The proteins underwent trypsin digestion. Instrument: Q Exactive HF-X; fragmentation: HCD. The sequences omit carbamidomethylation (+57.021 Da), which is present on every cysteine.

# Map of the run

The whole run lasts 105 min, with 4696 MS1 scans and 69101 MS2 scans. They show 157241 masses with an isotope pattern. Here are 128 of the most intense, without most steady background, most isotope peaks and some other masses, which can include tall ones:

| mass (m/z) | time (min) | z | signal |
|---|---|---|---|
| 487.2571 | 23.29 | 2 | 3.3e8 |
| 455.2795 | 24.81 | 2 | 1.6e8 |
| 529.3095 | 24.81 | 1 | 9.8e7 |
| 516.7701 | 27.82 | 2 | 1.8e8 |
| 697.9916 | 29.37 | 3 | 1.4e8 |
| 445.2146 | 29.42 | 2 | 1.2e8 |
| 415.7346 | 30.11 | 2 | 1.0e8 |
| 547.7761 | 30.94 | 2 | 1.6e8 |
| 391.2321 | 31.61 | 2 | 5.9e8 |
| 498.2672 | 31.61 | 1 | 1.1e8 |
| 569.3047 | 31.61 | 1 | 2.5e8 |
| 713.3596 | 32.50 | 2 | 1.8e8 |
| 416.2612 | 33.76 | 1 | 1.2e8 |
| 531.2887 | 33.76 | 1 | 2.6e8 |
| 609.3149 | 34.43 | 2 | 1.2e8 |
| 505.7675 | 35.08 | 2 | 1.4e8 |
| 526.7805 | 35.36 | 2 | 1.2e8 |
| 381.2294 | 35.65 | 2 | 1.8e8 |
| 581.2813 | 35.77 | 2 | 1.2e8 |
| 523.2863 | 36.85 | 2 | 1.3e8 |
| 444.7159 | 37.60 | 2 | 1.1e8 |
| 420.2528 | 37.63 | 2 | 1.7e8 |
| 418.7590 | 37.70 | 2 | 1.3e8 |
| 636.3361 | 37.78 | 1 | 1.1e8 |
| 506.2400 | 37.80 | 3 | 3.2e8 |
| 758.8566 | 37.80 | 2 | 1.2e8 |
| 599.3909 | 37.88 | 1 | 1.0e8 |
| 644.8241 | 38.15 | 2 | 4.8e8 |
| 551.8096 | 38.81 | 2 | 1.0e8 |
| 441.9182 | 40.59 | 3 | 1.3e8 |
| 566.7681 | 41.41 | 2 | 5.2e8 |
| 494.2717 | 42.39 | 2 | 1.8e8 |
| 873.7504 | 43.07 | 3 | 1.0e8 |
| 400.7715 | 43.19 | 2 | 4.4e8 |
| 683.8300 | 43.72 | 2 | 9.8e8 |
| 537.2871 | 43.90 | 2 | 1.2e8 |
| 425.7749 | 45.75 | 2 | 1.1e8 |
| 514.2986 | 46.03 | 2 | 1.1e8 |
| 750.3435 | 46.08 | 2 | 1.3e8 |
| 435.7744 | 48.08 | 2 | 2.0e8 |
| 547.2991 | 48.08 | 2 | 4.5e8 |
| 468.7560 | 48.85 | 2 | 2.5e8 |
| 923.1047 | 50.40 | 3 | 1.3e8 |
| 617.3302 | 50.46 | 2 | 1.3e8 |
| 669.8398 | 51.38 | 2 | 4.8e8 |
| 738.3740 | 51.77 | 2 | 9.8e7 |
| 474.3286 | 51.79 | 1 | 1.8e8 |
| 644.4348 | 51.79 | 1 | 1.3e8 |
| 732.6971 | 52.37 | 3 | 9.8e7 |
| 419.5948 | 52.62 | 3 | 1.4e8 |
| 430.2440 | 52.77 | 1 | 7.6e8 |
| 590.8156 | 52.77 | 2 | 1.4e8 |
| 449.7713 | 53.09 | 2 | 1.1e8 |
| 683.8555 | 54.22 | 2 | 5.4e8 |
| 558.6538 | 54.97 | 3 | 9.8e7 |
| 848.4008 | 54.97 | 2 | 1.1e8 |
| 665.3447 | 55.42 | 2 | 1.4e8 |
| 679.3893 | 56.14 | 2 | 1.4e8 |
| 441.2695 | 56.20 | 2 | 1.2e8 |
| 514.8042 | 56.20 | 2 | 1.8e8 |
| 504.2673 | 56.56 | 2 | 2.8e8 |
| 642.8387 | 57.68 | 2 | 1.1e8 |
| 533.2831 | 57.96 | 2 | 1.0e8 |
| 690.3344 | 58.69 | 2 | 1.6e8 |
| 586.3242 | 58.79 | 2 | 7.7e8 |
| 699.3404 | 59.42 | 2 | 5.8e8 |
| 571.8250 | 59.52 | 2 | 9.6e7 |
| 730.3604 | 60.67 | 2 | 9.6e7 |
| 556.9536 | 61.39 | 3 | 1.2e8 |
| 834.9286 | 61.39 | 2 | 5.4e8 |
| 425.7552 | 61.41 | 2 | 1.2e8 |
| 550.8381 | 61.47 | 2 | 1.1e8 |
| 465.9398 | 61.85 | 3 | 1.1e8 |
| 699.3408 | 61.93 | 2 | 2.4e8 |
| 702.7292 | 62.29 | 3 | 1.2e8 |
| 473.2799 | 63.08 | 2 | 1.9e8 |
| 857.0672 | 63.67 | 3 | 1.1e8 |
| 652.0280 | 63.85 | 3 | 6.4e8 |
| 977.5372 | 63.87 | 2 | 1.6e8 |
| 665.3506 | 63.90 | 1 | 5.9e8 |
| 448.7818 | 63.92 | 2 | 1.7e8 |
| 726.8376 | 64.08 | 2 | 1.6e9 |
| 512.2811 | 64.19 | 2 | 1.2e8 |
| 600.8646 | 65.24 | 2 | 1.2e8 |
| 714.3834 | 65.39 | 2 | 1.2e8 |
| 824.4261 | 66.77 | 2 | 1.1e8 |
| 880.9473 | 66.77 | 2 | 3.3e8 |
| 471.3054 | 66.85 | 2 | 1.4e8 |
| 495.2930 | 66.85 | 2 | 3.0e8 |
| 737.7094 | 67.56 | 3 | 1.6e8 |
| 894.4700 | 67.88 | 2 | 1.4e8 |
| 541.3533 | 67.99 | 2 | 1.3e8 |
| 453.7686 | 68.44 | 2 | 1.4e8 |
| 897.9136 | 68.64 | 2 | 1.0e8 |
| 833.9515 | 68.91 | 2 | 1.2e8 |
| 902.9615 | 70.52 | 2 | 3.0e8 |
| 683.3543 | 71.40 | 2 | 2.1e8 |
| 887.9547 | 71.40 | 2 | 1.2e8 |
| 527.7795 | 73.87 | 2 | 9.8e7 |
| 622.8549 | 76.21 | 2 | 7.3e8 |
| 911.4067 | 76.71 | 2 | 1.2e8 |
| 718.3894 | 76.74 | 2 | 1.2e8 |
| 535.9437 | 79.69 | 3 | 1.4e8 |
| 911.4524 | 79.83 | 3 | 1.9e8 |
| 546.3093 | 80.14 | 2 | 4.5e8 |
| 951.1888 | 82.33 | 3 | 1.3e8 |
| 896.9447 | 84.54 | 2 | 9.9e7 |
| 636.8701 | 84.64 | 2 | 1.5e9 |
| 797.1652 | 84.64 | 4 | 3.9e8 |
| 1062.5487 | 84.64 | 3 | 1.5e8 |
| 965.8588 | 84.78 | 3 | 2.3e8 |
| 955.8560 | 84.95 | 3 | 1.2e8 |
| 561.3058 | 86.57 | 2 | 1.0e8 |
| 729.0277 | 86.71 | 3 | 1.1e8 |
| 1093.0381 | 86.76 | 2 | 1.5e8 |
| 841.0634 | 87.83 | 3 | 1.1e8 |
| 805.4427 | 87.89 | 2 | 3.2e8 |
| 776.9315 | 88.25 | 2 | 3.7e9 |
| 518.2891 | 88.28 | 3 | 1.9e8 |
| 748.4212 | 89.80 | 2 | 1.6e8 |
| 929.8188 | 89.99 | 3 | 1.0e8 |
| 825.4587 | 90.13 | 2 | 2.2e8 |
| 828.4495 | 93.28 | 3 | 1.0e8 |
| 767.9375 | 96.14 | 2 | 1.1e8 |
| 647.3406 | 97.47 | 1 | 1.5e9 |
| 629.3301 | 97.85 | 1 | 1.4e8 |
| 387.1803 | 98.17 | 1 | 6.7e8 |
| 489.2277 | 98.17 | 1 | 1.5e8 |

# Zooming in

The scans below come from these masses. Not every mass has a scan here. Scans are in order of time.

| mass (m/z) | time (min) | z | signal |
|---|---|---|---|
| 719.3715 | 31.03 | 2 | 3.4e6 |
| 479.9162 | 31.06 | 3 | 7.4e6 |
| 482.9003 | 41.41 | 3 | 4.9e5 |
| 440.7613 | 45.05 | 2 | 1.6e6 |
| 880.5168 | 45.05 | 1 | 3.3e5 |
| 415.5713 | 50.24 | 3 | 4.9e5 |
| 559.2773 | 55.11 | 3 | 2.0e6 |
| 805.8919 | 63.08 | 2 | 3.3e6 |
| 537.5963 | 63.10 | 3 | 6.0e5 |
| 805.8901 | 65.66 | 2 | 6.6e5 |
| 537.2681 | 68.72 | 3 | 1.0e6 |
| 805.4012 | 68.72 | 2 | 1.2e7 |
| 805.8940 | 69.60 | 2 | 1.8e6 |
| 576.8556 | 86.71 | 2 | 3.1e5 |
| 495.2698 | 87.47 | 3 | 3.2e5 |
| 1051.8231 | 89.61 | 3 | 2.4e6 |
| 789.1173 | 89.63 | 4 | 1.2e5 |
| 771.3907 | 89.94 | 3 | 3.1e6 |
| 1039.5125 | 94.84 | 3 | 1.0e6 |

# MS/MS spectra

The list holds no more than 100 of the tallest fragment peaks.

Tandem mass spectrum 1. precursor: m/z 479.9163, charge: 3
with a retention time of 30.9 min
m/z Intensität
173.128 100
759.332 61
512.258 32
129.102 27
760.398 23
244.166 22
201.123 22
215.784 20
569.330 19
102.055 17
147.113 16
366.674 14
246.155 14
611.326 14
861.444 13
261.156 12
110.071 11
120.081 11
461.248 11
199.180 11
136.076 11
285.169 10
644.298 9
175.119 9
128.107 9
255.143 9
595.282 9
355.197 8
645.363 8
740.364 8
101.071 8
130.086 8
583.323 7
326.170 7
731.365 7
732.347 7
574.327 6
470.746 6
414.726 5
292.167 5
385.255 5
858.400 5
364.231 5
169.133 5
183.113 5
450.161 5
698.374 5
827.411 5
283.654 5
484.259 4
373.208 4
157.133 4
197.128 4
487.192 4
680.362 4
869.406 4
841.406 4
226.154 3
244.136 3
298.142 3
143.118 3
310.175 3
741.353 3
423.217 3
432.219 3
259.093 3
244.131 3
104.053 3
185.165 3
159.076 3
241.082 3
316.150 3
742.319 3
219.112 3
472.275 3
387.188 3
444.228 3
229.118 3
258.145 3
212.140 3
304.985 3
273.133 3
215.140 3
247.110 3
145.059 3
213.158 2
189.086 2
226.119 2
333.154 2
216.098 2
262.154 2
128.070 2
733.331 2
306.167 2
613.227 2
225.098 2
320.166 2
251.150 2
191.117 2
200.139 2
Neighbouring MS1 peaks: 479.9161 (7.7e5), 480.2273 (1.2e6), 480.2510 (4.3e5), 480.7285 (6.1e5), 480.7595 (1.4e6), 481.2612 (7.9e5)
Fragment matches: 147.113 is y1 +K, 244.166 is y2 +P, 373.208 is y3 +E, 472.275 is y4 +V, 569.330 is y5 +P, 285.169 is y5(2+), 698.374 is y6 +E, 827.411 is y7 +E, 512.258 is b5, 611.326 is b6 +V, 306.167 is b6(2+), 740.364 is b7 +E, 869.406 is b8 +E, 129.102 is y1-H2O, 130.086 is y1-NH3, 226.154 is y2-H2O, 355.197 is y3-H2O, 680.362 is y6-H2O, 484.259 is a5, 102.055 is immonium E
Proposed peptide: RPGSNVEEPVEPK (high, 99%)

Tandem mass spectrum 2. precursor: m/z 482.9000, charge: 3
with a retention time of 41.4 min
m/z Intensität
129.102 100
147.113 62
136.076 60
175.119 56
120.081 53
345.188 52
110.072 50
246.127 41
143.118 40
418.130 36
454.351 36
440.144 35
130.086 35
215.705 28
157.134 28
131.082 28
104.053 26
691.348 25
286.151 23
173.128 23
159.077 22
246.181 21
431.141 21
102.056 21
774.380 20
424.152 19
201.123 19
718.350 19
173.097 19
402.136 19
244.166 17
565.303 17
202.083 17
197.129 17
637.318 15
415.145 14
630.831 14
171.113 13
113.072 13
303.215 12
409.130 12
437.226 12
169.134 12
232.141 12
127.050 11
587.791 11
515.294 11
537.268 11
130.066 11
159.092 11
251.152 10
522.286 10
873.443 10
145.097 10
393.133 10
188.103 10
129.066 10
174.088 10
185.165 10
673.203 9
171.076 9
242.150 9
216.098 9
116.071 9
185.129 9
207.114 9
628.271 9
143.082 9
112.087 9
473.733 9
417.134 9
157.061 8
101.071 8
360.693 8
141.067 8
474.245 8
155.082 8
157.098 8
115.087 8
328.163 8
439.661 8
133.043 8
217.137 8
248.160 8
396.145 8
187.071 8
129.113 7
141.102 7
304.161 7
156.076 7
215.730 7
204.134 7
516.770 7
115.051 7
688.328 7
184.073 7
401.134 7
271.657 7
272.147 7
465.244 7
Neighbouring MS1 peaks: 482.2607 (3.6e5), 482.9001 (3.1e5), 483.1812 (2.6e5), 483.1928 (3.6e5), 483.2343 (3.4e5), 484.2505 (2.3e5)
Fragment matches: 147.113 is y1 +K, 246.181 is y2 +V, 637.318 is y5 +FDE, 774.380 is y6 +H, 873.443 is y7 +V, 437.226 is y7(2+), 537.268 is y9(2+) +AE, 587.791 is y10(2+) +T, 688.328 is y12(2+) +SN, 159.077 is b2 +AS, 129.102 is y1-H2O, 130.086 is y1-NH3, 141.067 is b2-H2O, 131.082 is a2, 102.056 is immonium E, 110.072 is immonium H, 120.081 is immonium F
Proposed peptide: ASNTAEVHFDEVK (high, 99%)

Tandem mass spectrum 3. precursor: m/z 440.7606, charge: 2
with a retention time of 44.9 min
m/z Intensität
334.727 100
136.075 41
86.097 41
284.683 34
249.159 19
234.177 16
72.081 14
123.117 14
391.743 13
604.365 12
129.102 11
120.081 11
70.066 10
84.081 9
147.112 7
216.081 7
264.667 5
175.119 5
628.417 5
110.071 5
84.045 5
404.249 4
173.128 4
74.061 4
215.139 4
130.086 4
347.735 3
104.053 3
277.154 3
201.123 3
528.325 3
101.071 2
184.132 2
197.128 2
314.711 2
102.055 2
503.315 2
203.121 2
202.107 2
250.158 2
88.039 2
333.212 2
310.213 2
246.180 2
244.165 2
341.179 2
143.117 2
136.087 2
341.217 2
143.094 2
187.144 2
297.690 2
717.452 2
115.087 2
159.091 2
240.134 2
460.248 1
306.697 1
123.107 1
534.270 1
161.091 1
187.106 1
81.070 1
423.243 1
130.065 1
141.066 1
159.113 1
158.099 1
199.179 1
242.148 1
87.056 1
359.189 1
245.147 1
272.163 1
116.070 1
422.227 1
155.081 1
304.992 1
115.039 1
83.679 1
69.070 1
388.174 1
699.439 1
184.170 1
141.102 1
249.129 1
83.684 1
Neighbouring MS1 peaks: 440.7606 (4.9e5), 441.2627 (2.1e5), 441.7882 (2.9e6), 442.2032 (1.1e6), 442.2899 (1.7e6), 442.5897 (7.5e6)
Fragment matches: 147.112 is y1 +K, 246.180 is y2 +V, 333.212 is y3 +S, 404.249 is y4 +A, 503.315 is y5 +V, 604.365 is y6 +T, 717.452 is y7 +L, 277.154 is b2 +YL, 129.102 is y1-H2O, 130.086 is y1-NH3, 699.439 is y7-H2O, 249.159 is a2, 359.189 is internal TVAS, 72.081 is immonium V, 74.061 is immonium T, 84.081 is immonium K-NH3, 86.097 is immonium L/I, 136.075 is immonium Y
Proposed peptide: YLTVASVK (high, 99%)

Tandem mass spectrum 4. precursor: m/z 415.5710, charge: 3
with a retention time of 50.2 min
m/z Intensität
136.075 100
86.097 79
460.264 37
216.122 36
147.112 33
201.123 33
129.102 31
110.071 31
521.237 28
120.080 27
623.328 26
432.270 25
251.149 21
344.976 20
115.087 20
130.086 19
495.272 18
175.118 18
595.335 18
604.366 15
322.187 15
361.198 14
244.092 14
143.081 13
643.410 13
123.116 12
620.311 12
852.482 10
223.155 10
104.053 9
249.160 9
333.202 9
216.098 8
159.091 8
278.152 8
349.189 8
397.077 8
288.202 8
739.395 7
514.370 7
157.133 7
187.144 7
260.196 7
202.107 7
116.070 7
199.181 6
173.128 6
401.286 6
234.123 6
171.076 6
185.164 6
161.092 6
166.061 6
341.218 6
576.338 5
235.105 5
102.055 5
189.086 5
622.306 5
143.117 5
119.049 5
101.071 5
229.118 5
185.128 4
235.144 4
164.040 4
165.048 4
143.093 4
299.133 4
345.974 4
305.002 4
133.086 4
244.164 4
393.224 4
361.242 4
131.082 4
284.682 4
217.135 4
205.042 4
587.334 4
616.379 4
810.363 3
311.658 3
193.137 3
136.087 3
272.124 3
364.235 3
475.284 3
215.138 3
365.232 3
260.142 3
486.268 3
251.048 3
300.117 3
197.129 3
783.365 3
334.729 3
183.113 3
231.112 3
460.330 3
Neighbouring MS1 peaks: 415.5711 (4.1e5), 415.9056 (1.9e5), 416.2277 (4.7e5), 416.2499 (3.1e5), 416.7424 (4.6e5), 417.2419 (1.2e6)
Fragment matches: 147.112 is y1 +K, 260.196 is y2 +L, 361.242 is y3 +T, 475.284 is y4 +N, 576.338 is y5 +T, 739.395 is y6 +Y, 852.482 is y7 +L, 495.272 is y8(2+) +H, 587.334 is y10(2+) +AL, 143.081 is b2 +AA, 393.224 is b4 +LH, 129.102 is y1-H2O, 130.086 is y1-NH3, 361.198 is y6-H2O(2+), 486.268 is y8-H2O(2+), 115.087 is a2, 365.232 is a4, 322.187 is internal ALH, 364.235 is internal LHL, 86.097 is immonium L/I, 110.071 is immonium H, 136.075 is immonium Y
Proposed peptide: AALHLYTNTLK (high, 99%)

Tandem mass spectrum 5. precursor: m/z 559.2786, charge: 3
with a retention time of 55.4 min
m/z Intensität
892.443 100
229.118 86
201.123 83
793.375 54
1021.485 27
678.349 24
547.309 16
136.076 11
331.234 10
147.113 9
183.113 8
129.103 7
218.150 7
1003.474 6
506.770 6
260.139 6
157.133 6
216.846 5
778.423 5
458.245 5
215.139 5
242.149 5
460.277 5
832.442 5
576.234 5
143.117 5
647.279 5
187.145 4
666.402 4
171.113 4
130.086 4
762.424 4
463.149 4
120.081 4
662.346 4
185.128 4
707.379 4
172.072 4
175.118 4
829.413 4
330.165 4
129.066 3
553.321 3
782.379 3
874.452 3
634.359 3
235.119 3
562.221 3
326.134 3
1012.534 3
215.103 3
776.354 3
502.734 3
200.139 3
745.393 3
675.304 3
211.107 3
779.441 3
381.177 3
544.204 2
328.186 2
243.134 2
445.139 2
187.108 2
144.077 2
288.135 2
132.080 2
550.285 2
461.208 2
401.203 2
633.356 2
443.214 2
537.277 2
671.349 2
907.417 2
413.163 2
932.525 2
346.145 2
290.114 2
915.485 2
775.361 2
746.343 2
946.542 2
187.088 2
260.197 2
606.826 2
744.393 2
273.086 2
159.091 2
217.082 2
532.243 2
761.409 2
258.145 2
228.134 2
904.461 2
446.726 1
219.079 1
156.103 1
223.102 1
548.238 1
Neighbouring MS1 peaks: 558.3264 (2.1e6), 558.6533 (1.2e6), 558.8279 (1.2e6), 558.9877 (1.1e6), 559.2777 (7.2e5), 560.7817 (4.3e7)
Fragment matches: 175.118 is y1 +R, 537.277 is y4 +NFT, 707.379 is y6 +AV, 778.423 is y7 +A, 915.485 is y8 +H, 458.245 is y8(2+), 1012.534 is y9 +P, 506.770 is y9(2+), 550.285 is y10(2+) +S, 606.826 is y11(2+) +L, 671.349 is y12(2+) +E, 172.072 is b2 +NG, 260.139 is y4-H2O(2+), 662.346 is y12-H2O(2+), 647.279 is b6-NH3, 144.077 is a2, 120.081 is immonium F, 136.076 is immonium Y
Proposed peptide: NGYELSPHAAVNFTR (fairly high, 90%)

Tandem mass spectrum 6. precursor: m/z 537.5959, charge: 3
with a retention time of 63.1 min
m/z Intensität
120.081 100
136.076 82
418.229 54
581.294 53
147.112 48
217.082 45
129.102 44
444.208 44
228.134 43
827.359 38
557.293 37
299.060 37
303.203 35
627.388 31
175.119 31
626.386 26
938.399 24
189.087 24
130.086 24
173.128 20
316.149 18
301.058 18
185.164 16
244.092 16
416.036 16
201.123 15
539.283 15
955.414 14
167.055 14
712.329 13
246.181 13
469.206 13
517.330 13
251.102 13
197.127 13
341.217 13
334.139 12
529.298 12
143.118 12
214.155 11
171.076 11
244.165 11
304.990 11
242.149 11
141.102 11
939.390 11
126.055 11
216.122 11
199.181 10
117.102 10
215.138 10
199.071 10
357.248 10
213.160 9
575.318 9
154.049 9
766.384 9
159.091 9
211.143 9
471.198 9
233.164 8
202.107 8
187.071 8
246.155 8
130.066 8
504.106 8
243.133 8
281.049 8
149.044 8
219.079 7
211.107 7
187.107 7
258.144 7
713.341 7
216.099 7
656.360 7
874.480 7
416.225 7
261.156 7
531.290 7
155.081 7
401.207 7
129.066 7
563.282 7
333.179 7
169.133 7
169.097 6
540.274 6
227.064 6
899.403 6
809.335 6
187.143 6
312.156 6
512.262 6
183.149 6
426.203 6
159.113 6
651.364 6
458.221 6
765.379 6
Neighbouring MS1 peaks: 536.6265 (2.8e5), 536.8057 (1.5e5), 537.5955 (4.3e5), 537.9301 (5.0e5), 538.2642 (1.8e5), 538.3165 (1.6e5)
Fragment matches: 147.112 is y1 +K, 246.181 is y2 +V, 303.203 is y3 +G, 418.229 is y4 +N(deam), 581.294 is y5 +Y, 712.329 is y6 +M, 827.359 is y7 +D, 955.414 is y8 +Q, 217.082 is b2 +SE, 316.149 is b3 +V, 444.208 is b4 +Q, 557.293 is b5 +L, 656.360 is b6 +V, 129.102 is y1-H2O, 130.086 is y1-NH3, 401.207 is y4-NH3, 938.399 is y8-NH3, 469.206 is y8-H2O(2+), 199.071 is b2-H2O, 539.283 is b5-H2O, 189.087 is a2, 529.298 is a5, 341.217 is internal VQL, 136.076 is immonium Y
Proposed peptide: SEVQLVQDMYN(deam)GVK (high, 99%)

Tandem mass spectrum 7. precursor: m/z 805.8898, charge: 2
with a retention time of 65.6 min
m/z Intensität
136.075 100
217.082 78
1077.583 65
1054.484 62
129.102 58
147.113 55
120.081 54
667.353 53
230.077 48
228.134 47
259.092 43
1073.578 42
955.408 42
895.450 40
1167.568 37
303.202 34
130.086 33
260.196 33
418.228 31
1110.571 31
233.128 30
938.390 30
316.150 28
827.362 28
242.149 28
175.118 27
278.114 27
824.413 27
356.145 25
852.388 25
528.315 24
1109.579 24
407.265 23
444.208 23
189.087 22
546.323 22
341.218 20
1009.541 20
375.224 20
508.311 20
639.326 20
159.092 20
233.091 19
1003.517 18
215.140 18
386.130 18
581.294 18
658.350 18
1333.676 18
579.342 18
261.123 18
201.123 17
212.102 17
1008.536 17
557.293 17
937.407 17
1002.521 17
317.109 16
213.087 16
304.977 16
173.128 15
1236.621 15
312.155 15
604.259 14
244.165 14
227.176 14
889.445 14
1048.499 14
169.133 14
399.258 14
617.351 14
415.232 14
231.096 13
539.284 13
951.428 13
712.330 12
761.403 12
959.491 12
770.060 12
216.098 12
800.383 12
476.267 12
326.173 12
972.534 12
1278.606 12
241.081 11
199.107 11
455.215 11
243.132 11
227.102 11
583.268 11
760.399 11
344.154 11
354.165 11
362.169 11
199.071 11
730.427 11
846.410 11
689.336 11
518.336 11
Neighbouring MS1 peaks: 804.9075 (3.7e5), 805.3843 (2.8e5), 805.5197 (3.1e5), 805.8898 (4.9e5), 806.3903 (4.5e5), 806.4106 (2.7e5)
Same neutral mass as scan 6, at another charge, but 3 min later. Recurring here: scan 6's b5, y1, y3, y4, y5, y6, y7 and y8.
Fragment matches: 147.113 is y1 +K, 303.202 is y3 +GV, 418.228 is y4 +N(deam), 581.294 is y5 +Y, 712.330 is y6 +M, 827.362 is y7 +D, 955.408 is y8 +Q, 1054.484 is y9 +V, 1167.568 is y10 +L, 217.082 is b2 +SE, 316.150 is b3 +V, 444.208 is b4 +Q, 557.293 is b5 +L, 129.102 is y1-H2O, 130.086 is y1-NH3, 937.407 is y8-H2O, 938.390 is y8-NH3, 1278.606 is y11-NH3, 689.336 is y12-NH3(2+), 199.071 is b2-H2O, 539.284 is b5-H2O, 189.087 is a2, 341.218 is internal VQL, 136.075 is immonium Y
Proposed peptide: SEVQLVQDMYN(deam)GVK (high, 99%)

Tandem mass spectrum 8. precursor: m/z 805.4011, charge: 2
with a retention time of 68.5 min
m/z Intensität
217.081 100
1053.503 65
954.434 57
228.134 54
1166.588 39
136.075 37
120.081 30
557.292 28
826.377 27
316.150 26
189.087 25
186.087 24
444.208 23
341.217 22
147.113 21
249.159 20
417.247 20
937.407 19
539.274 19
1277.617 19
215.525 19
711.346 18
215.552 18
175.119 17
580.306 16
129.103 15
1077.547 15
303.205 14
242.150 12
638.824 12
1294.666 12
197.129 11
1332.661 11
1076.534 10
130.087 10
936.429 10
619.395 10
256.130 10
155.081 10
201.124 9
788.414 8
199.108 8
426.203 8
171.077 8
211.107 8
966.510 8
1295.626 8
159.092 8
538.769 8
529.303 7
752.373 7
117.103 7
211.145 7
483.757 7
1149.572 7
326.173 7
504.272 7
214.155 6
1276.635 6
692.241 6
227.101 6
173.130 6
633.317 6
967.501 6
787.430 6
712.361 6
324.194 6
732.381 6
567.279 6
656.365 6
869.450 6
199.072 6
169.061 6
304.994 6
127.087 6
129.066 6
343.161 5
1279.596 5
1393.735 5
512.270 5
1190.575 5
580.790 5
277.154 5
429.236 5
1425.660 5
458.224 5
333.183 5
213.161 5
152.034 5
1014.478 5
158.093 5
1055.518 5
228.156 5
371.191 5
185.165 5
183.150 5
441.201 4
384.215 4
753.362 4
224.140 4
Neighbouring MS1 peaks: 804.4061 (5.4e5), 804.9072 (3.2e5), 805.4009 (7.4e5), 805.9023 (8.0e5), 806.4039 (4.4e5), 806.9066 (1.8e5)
Against scan 7, the neutral mass is about 0.98 Da lighter. Shared peaks include that scan's b2, b3, b4, b5, y1 and y3. Shifted by that mass: scan 7's y4 to 417.247, y5 to 580.306, y6 to 711.346, y7 to 826.377, y8 to 954.434.
Fragment matches: 147.113 is y1 +K, 303.205 is y3 +GV, 417.247 is y4 +N, 580.306 is y5 +Y, 711.346 is y6 +M, 826.377 is y7 +D, 954.434 is y8 +Q, 1053.503 is y9 +V, 1166.588 is y10 +L, 217.081 is b2 +SE, 316.150 is b3 +V, 444.208 is b4 +Q, 557.292 is b5 +L, 656.365 is b6 +V, 129.103 is y1-H2O, 130.087 is y1-NH3, 936.429 is y8-H2O, 937.407 is y8-NH3, 1149.572 is y10-NH3, 1276.635 is y11-H2O, 1277.617 is y11-NH3, 638.824 is y11-H2O(2+), 753.362 is y13-NH3(2+), 199.072 is b2-H2O, 426.203 is b4-H2O, 189.087 is a2, 185.165 is internal LV-CO, 213.161 is internal LV, 214.155 is internal QL-CO, 228.134 is internal VQ, 242.150 is internal QL, 341.217 is internal VQL, 343.161 is internal VQD, 136.075 is immonium Y
Proposed peptide: SEVQLVQDMYNGVK (high, 99%)

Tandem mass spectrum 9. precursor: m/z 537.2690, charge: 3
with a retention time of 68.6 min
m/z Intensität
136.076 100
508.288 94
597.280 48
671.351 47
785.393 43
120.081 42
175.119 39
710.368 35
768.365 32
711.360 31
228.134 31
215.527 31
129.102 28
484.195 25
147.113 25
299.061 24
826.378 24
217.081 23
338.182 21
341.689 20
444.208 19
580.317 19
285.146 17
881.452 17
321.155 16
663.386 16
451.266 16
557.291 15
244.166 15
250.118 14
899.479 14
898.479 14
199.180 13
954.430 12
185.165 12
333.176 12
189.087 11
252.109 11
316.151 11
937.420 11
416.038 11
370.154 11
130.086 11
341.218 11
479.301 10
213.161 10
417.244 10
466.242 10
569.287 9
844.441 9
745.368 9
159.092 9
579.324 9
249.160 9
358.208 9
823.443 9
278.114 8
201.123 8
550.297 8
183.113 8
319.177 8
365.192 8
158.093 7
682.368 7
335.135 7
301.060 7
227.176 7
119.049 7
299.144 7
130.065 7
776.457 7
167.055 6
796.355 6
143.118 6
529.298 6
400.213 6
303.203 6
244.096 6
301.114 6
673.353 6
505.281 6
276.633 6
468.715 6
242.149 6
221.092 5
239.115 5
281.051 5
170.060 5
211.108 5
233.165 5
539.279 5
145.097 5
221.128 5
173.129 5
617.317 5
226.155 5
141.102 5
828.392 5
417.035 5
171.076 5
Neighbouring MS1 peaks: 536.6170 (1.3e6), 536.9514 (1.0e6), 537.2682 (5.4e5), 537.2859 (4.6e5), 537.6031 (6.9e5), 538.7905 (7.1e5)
The same neutral mass as scan 8, at another charge and at about the same time. Shared peaks include that scan's b5, y1, y3, y4, y5, y6, y7 and y8.
Fragment matches: 147.113 is y1 +K, 303.203 is y3 +GV, 417.244 is y4 +N, 580.317 is y5 +Y, 711.360 is y6 +M, 826.378 is y7 +D, 954.430 is y8 +Q, 217.081 is b2 +SE, 316.151 is b3 +V, 444.208 is b4 +Q, 557.291 is b5 +L, 129.102 is y1-H2O, 130.086 is y1-NH3, 400.213 is y4-NH3, 937.420 is y8-NH3, 468.715 is y8-H2O(2+), 539.279 is b5-H2O, 881.452 is b8-H2O, 189.087 is a2, 529.298 is a5, 335.135 is internal YNG, 341.218 is internal VQL, 136.076 is immonium Y
Proposed peptide: SEVQLVQDMYNGVK (high, 99%)
Apparently also in the isolation window: MTHNLLLNYGLYR [z=3] - 175.119 is y1, 338.182 is y2, 370.154 is b3, 451.266 is y3, 484.195 is b4, 508.288 is y4, 597.280 is b5, 671.351 is y5, 710.368 is b6, 785.393 is y6, 823.443 is b7, 898.479 is y7

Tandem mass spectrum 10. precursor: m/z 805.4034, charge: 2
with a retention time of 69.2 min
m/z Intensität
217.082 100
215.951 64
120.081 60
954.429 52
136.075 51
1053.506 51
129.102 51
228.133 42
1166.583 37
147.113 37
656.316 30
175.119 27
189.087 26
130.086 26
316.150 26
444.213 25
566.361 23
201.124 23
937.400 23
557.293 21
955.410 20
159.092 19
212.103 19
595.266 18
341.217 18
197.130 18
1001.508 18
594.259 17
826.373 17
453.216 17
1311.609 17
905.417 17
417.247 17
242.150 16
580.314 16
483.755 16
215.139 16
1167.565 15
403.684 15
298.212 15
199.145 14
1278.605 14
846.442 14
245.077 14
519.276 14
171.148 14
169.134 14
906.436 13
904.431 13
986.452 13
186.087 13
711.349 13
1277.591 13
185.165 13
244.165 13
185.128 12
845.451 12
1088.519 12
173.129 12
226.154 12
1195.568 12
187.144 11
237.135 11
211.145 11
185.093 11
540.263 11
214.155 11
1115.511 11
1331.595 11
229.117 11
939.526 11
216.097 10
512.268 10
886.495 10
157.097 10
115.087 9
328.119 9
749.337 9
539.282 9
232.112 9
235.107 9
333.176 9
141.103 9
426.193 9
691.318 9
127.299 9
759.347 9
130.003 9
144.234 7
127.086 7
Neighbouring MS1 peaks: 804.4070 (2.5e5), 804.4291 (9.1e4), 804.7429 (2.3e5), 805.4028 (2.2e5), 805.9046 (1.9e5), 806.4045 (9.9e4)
Same precursor as scan 8. Shared peaks include that scan's y1, y4, y5, y6, y7, y8, y9 and y10.
Fragment matches: 147.113 is y1 +K, 417.247 is y4 +NGV, 580.314 is y5 +Y, 711.349 is y6 +M, 826.373 is y7 +D, 954.429 is y8 +Q, 1053.506 is y9 +V, 1166.583 is y10 +L, 217.082 is b2 +SE, 316.150 is b3 +V, 444.213 is b4 +Q, 557.293 is b5 +L, 129.102 is y1-H2O, 130.086 is y1-NH3, 937.400 is y8-NH3, 426.193 is b4-H2O, 539.282 is b5-H2O, 540.263 is b5-NH3, 189.087 is a2, 341.217 is internal VQL, 136.075 is immonium Y
Proposed peptide: SEVQLVQDMYNGVK (fairly high, 90%)

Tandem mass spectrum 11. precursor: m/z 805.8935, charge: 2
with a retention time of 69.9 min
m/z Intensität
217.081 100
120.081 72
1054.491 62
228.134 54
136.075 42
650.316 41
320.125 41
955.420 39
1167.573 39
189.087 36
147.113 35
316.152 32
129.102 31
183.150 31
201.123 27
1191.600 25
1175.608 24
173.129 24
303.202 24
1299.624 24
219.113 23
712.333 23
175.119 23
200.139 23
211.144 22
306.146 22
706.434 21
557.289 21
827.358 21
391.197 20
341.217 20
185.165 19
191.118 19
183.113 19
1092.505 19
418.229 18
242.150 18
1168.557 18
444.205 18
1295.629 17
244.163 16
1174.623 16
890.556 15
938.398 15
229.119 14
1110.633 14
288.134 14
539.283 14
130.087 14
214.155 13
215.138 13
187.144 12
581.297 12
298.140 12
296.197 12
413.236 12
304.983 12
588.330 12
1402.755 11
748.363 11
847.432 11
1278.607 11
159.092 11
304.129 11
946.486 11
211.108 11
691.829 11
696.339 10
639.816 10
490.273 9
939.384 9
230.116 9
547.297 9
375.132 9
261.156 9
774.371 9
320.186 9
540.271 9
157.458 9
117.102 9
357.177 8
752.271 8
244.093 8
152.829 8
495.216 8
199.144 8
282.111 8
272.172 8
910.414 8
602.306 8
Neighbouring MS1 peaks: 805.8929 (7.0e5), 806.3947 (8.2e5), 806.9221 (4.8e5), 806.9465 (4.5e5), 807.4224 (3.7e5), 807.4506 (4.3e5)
The same neutral mass as scan 6, at another charge, but 7 min later. Recurring here: that scan's b5, y1, y3, y4, y5, y6, y7 and y8.
Fragment matches: 147.113 is y1 +K, 303.202 is y3 +GV, 418.229 is y4 +N(deam), 581.297 is y5 +Y, 712.333 is y6 +M, 827.358 is y7 +D, 955.420 is y8 +Q, 1054.491 is y9 +V, 1167.573 is y10 +L, 1295.629 is y11 +Q, 217.081 is b2 +SE, 316.152 is b3 +V, 444.205 is b4 +Q, 557.289 is b5 +L, 129.102 is y1-H2O, 130.087 is y1-NH3, 938.398 is y8-NH3, 1278.607 is y11-NH3, 298.140 is b3-H2O, 539.283 is b5-H2O, 540.271 is b5-NH3, 189.087 is a2, 341.217 is internal VQL, 357.177 is internal EVQ, 375.132 is internal QDM, 136.075 is immonium Y
Proposed peptide: SEVQLVQDMYN(deam)GVK (high, 99%)

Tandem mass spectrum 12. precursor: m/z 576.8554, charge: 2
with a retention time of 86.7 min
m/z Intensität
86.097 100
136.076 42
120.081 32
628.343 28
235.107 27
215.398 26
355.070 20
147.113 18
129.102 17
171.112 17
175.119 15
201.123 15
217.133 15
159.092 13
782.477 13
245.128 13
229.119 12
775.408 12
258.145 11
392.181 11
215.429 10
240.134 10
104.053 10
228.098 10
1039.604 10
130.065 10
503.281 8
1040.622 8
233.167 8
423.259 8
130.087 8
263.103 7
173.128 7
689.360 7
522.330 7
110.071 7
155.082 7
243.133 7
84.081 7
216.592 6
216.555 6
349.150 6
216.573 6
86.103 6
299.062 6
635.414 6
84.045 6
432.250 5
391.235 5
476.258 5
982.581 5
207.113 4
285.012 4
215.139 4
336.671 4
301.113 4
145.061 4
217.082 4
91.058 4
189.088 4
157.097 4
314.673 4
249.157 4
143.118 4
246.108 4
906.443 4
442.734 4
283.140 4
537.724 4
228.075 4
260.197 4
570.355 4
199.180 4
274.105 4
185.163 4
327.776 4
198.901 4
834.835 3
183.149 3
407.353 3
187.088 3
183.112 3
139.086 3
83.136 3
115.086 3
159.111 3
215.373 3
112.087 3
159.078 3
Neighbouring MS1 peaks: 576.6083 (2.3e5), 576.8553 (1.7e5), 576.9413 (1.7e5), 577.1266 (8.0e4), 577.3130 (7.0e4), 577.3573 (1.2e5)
Fragment matches: 147.113 is y1 +K, 260.197 is y2 +I, 423.259 is y3 +Y, 522.330 is y4 +V, 635.414 is y5 +I, 782.477 is y6 +F, 982.581 is y8 +SL, 1039.604 is y9 +G, 171.112 is b2 +IG, 258.145 is b3 +S, 129.102 is y1-H2O, 130.087 is y1-NH3, 240.134 is b3-H2O, 143.118 is a2, 84.081 is immonium K-NH3, 86.097 is immonium L/I, 120.081 is immonium F, 136.076 is immonium Y
Proposed peptide: IGSLFIVYIK (high, 99%)

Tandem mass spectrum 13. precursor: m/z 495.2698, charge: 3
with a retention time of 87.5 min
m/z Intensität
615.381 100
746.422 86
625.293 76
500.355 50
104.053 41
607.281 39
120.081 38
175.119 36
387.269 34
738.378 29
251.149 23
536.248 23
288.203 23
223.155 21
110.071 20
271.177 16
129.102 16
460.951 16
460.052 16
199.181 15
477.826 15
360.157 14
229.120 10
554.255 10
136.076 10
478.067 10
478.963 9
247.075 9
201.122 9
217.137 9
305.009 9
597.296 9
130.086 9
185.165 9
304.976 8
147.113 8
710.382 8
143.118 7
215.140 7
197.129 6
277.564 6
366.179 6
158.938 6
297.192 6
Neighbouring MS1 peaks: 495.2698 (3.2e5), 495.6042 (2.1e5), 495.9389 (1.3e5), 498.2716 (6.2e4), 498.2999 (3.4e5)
Fragment matches: 175.119 is y1 +R, 288.203 is y2 +L, 387.269 is y3 +V, 500.355 is y4 +L, 615.381 is y5 +D, 746.422 is y6 +M, 251.149 is b2 +HI, 366.179 is b3 +D, 554.255 is b5 +TS, 625.293 is b6 +A, 738.378 is b7 +I, 271.177 is y2-NH3, 536.248 is b5-H2O, 607.281 is b6-H2O, 223.155 is a2, 597.296 is a6, 710.382 is a7, 201.122 is internal ID-CO, 229.120 is internal ID, 247.075 is internal MD, 360.157 is internal IMD, 104.053 is immonium M, 110.071 is immonium H
Proposed peptide: HIDTSAIMDLVLR (high, 99%)

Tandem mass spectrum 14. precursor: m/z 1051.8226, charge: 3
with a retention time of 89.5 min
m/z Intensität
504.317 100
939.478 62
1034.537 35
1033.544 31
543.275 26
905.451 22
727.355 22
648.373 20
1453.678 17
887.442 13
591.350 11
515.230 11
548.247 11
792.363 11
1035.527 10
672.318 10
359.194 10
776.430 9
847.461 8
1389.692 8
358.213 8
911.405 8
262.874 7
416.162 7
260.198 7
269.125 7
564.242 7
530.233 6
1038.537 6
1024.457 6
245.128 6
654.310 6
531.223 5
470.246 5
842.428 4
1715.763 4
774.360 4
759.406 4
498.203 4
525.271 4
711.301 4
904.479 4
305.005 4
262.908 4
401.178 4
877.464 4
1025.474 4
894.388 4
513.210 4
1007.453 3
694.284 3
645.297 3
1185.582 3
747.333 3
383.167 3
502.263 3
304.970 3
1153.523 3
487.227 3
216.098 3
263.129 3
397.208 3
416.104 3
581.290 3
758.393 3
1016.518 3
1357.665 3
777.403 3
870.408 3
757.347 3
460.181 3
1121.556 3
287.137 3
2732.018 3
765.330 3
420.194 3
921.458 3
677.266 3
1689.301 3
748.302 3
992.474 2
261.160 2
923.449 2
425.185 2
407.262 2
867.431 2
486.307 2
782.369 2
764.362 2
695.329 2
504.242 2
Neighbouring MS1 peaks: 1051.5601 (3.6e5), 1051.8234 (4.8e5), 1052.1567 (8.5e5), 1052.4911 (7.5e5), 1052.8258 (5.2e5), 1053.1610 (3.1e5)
Fragment matches: 359.194 is y3 +PDK, 543.275 is y5 +PS, 672.318 is y6 +E, 842.428 is y8 +GI, 939.478 is y9 +P, 470.246 is y9(2+), 1038.537 is y10 +V, 1185.582 is y11 +M(ox), 525.271 is y5-H2O, 654.310 is y6-H2O, 921.458 is y9-H2O, 782.369 is y15-H2O(2+), 245.128 is a3, 269.125 is internal QSA-H2O, 287.137 is internal QSA, 397.208 is internal PGIE, 425.185 is internal NYF, 581.290 is internal PGIEPS
Proposed peptide: NASNYFAEIEQSAFNPANM(ox)VPGIEPSPDK (fairly high, 90%)

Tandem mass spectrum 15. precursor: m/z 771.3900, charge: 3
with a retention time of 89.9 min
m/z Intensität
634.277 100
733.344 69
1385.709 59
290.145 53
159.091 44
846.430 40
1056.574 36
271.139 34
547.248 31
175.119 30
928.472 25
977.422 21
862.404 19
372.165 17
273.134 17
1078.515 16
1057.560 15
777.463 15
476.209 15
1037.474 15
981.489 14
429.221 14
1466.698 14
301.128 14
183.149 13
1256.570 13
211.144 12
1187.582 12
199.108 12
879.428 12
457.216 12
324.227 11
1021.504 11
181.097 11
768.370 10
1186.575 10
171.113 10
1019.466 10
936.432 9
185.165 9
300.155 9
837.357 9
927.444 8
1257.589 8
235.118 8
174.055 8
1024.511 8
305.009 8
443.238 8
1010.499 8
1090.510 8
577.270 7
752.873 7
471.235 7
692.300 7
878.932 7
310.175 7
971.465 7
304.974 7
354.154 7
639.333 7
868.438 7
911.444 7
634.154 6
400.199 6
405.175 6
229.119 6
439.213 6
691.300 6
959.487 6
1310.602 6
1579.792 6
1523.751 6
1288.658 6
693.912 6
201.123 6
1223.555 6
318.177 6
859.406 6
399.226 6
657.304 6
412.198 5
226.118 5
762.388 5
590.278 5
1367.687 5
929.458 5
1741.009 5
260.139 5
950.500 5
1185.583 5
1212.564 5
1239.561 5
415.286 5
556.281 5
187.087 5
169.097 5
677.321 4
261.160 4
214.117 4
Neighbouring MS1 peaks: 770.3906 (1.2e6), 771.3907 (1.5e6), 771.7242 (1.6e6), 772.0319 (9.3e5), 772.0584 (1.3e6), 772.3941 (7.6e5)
Fragment matches: 175.119 is y1 +R, 290.145 is y2 +D, 405.175 is y3 +D, 476.209 is y4 +A, 547.248 is y5 +A, 634.277 is y6 +S, 733.344 is y7 +V, 846.430 is y8 +L, 1056.574 is y10 +PL, 1288.658 is y12 +TM, 1385.709 is y13 +P, 878.932 is y16(2+) +SFH, 928.472 is y17(2+) +V, 1021.504 is y18(2+) +W, 1078.515 is y19(2+) +N, 271.139 is b3 +GVN, 457.216 is b4 +W, 556.281 is b5 +V, 927.444 is b8 +SFH, 1024.511 is b9 +P, 1256.570 is b11 +TM, 677.321 is b12(2+) +P, 1466.698 is b13 +L, 1579.792 is b14 +L, 1367.687 is y13-H2O, 752.873 is y14-H2O(2+), 439.213 is b4-H2O, 1239.561 is b11-NH3, 429.221 is a4, 181.097 is internal PT-H2O, 183.149 is internal PL-CO, 199.108 is internal PT, 211.144 is internal PL, 214.117 is internal VN, 235.118 is internal HP, 273.134 is internal NW-CO, 301.128 is internal NW, 324.227 is internal PLL, 354.154 is internal SFH-H2O, 372.165 is internal SFH, 400.199 is internal VNW, 471.235 is internal VSFH, 159.091 is immonium W, 879.428 is y16(2+) isotope
Proposed peptide: GVNWVSFHPTMPLLVSAADDR (high, 99%)
Apparently also in the isolation window: LGEVVTTIPTIGFNVETVEYK [z=3] - 171.113 is b2, 300.155 is b3, 310.175 is y2, 399.226 is b4, 639.333 is y5, 768.370 is y6, 981.489 is y8

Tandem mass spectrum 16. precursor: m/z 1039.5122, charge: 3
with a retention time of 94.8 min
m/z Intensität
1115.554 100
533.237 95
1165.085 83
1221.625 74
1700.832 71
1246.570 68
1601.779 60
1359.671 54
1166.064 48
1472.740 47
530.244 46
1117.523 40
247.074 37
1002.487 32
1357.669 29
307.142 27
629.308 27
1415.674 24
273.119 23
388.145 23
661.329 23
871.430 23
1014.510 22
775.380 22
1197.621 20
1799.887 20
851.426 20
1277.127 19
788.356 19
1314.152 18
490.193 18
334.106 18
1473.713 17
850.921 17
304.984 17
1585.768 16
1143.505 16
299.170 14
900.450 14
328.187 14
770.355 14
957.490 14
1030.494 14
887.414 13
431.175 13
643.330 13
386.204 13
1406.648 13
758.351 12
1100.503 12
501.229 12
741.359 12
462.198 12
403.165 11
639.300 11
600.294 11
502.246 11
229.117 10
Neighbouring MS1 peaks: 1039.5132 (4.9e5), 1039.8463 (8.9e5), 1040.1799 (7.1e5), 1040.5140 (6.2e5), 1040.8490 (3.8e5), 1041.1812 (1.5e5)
Fragment matches: 307.142 is y2 +CK, 533.237 is y4 +PE, 661.329 is y5 +K, 775.380 is y6 +N, 1002.487 is y8 +NL, 1117.523 is y9 +D, 1246.570 is y10 +E, 1359.671 is y11 +I, 1472.740 is y12 +L, 1601.779 is y13 +E, 1700.832 is y14 +V, 850.921 is y14(2+), 1799.887 is y15 +V, 900.450 is y15(2+), 1014.510 is y17(2+) +DL, 1115.554 is y19(2+) +SD, 1165.085 is y20(2+) +V, 1221.625 is y21(2+) +L, 1314.152 is y23(2+) +GQ, 1357.669 is y24(2+) +S, 403.165 is b4, 490.193 is b5 +S, 788.356 is b8 +GQL, 887.414 is b9 +V, 643.330 is y5-H2O, 758.351 is y6-NH3, 871.430 is y7-NH3, 1100.503 is y9-NH3, 1277.127 is y22-NH3(2+), 1406.648 is y25-NH3(2+), 770.355 is b8-H2O, 462.198 is a5, 229.117 is internal DL, 247.074 is internal MD, 273.119 is internal SGQ, 299.170 is internal GQL, 328.187 is internal DLV, 334.106 is internal MDS, 386.204 is internal SGQL, 388.145 is internal DSGQ, 431.175 is internal SDDL, 851.426 is y14(2+) isotope
Proposed peptide: GVMDSGQLVSDDLVVELIEDNLNKPECK (high, 99%)

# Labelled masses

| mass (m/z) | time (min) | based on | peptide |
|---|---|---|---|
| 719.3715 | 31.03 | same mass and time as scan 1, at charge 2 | RPGSNVEEPVEPK |
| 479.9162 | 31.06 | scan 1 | RPGSNVEEPVEPK |
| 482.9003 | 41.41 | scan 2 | ASNTAEVHFDEVK |
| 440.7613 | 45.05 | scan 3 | YLTVASVK |
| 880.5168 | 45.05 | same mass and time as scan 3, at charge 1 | YLTVASVK |
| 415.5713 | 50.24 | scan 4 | AALHLYTNTLK |
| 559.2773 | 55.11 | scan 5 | NGYELSPHAAVNFTR |
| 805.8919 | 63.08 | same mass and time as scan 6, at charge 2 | SEVQLVQDMYN(deam)GVK |
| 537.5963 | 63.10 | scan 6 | SEVQLVQDMYN(deam)GVK |
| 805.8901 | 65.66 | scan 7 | SEVQLVQDMYN(deam)GVK |
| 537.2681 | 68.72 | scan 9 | SEVQLVQDMYNGVK |
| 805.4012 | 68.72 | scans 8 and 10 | SEVQLVQDMYNGVK |
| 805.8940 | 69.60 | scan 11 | SEVQLVQDMYN(deam)GVK |
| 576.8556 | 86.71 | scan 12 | IGSLFIVYIK |
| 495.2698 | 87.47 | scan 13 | HIDTSAIMDLVLR |
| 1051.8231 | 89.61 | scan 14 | NASNYFAEIEQSAFNPANM(ox)VPGIEPSPDK |
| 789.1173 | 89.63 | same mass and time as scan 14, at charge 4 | NASNYFAEIEQSAFNPANM(ox)VPGIEPSPDK |
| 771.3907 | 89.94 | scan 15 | GVNWVSFHPTMPLLVSAADDR |
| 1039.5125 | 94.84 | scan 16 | GVMDSGQLVSDDLVVELIEDNLNKPECK |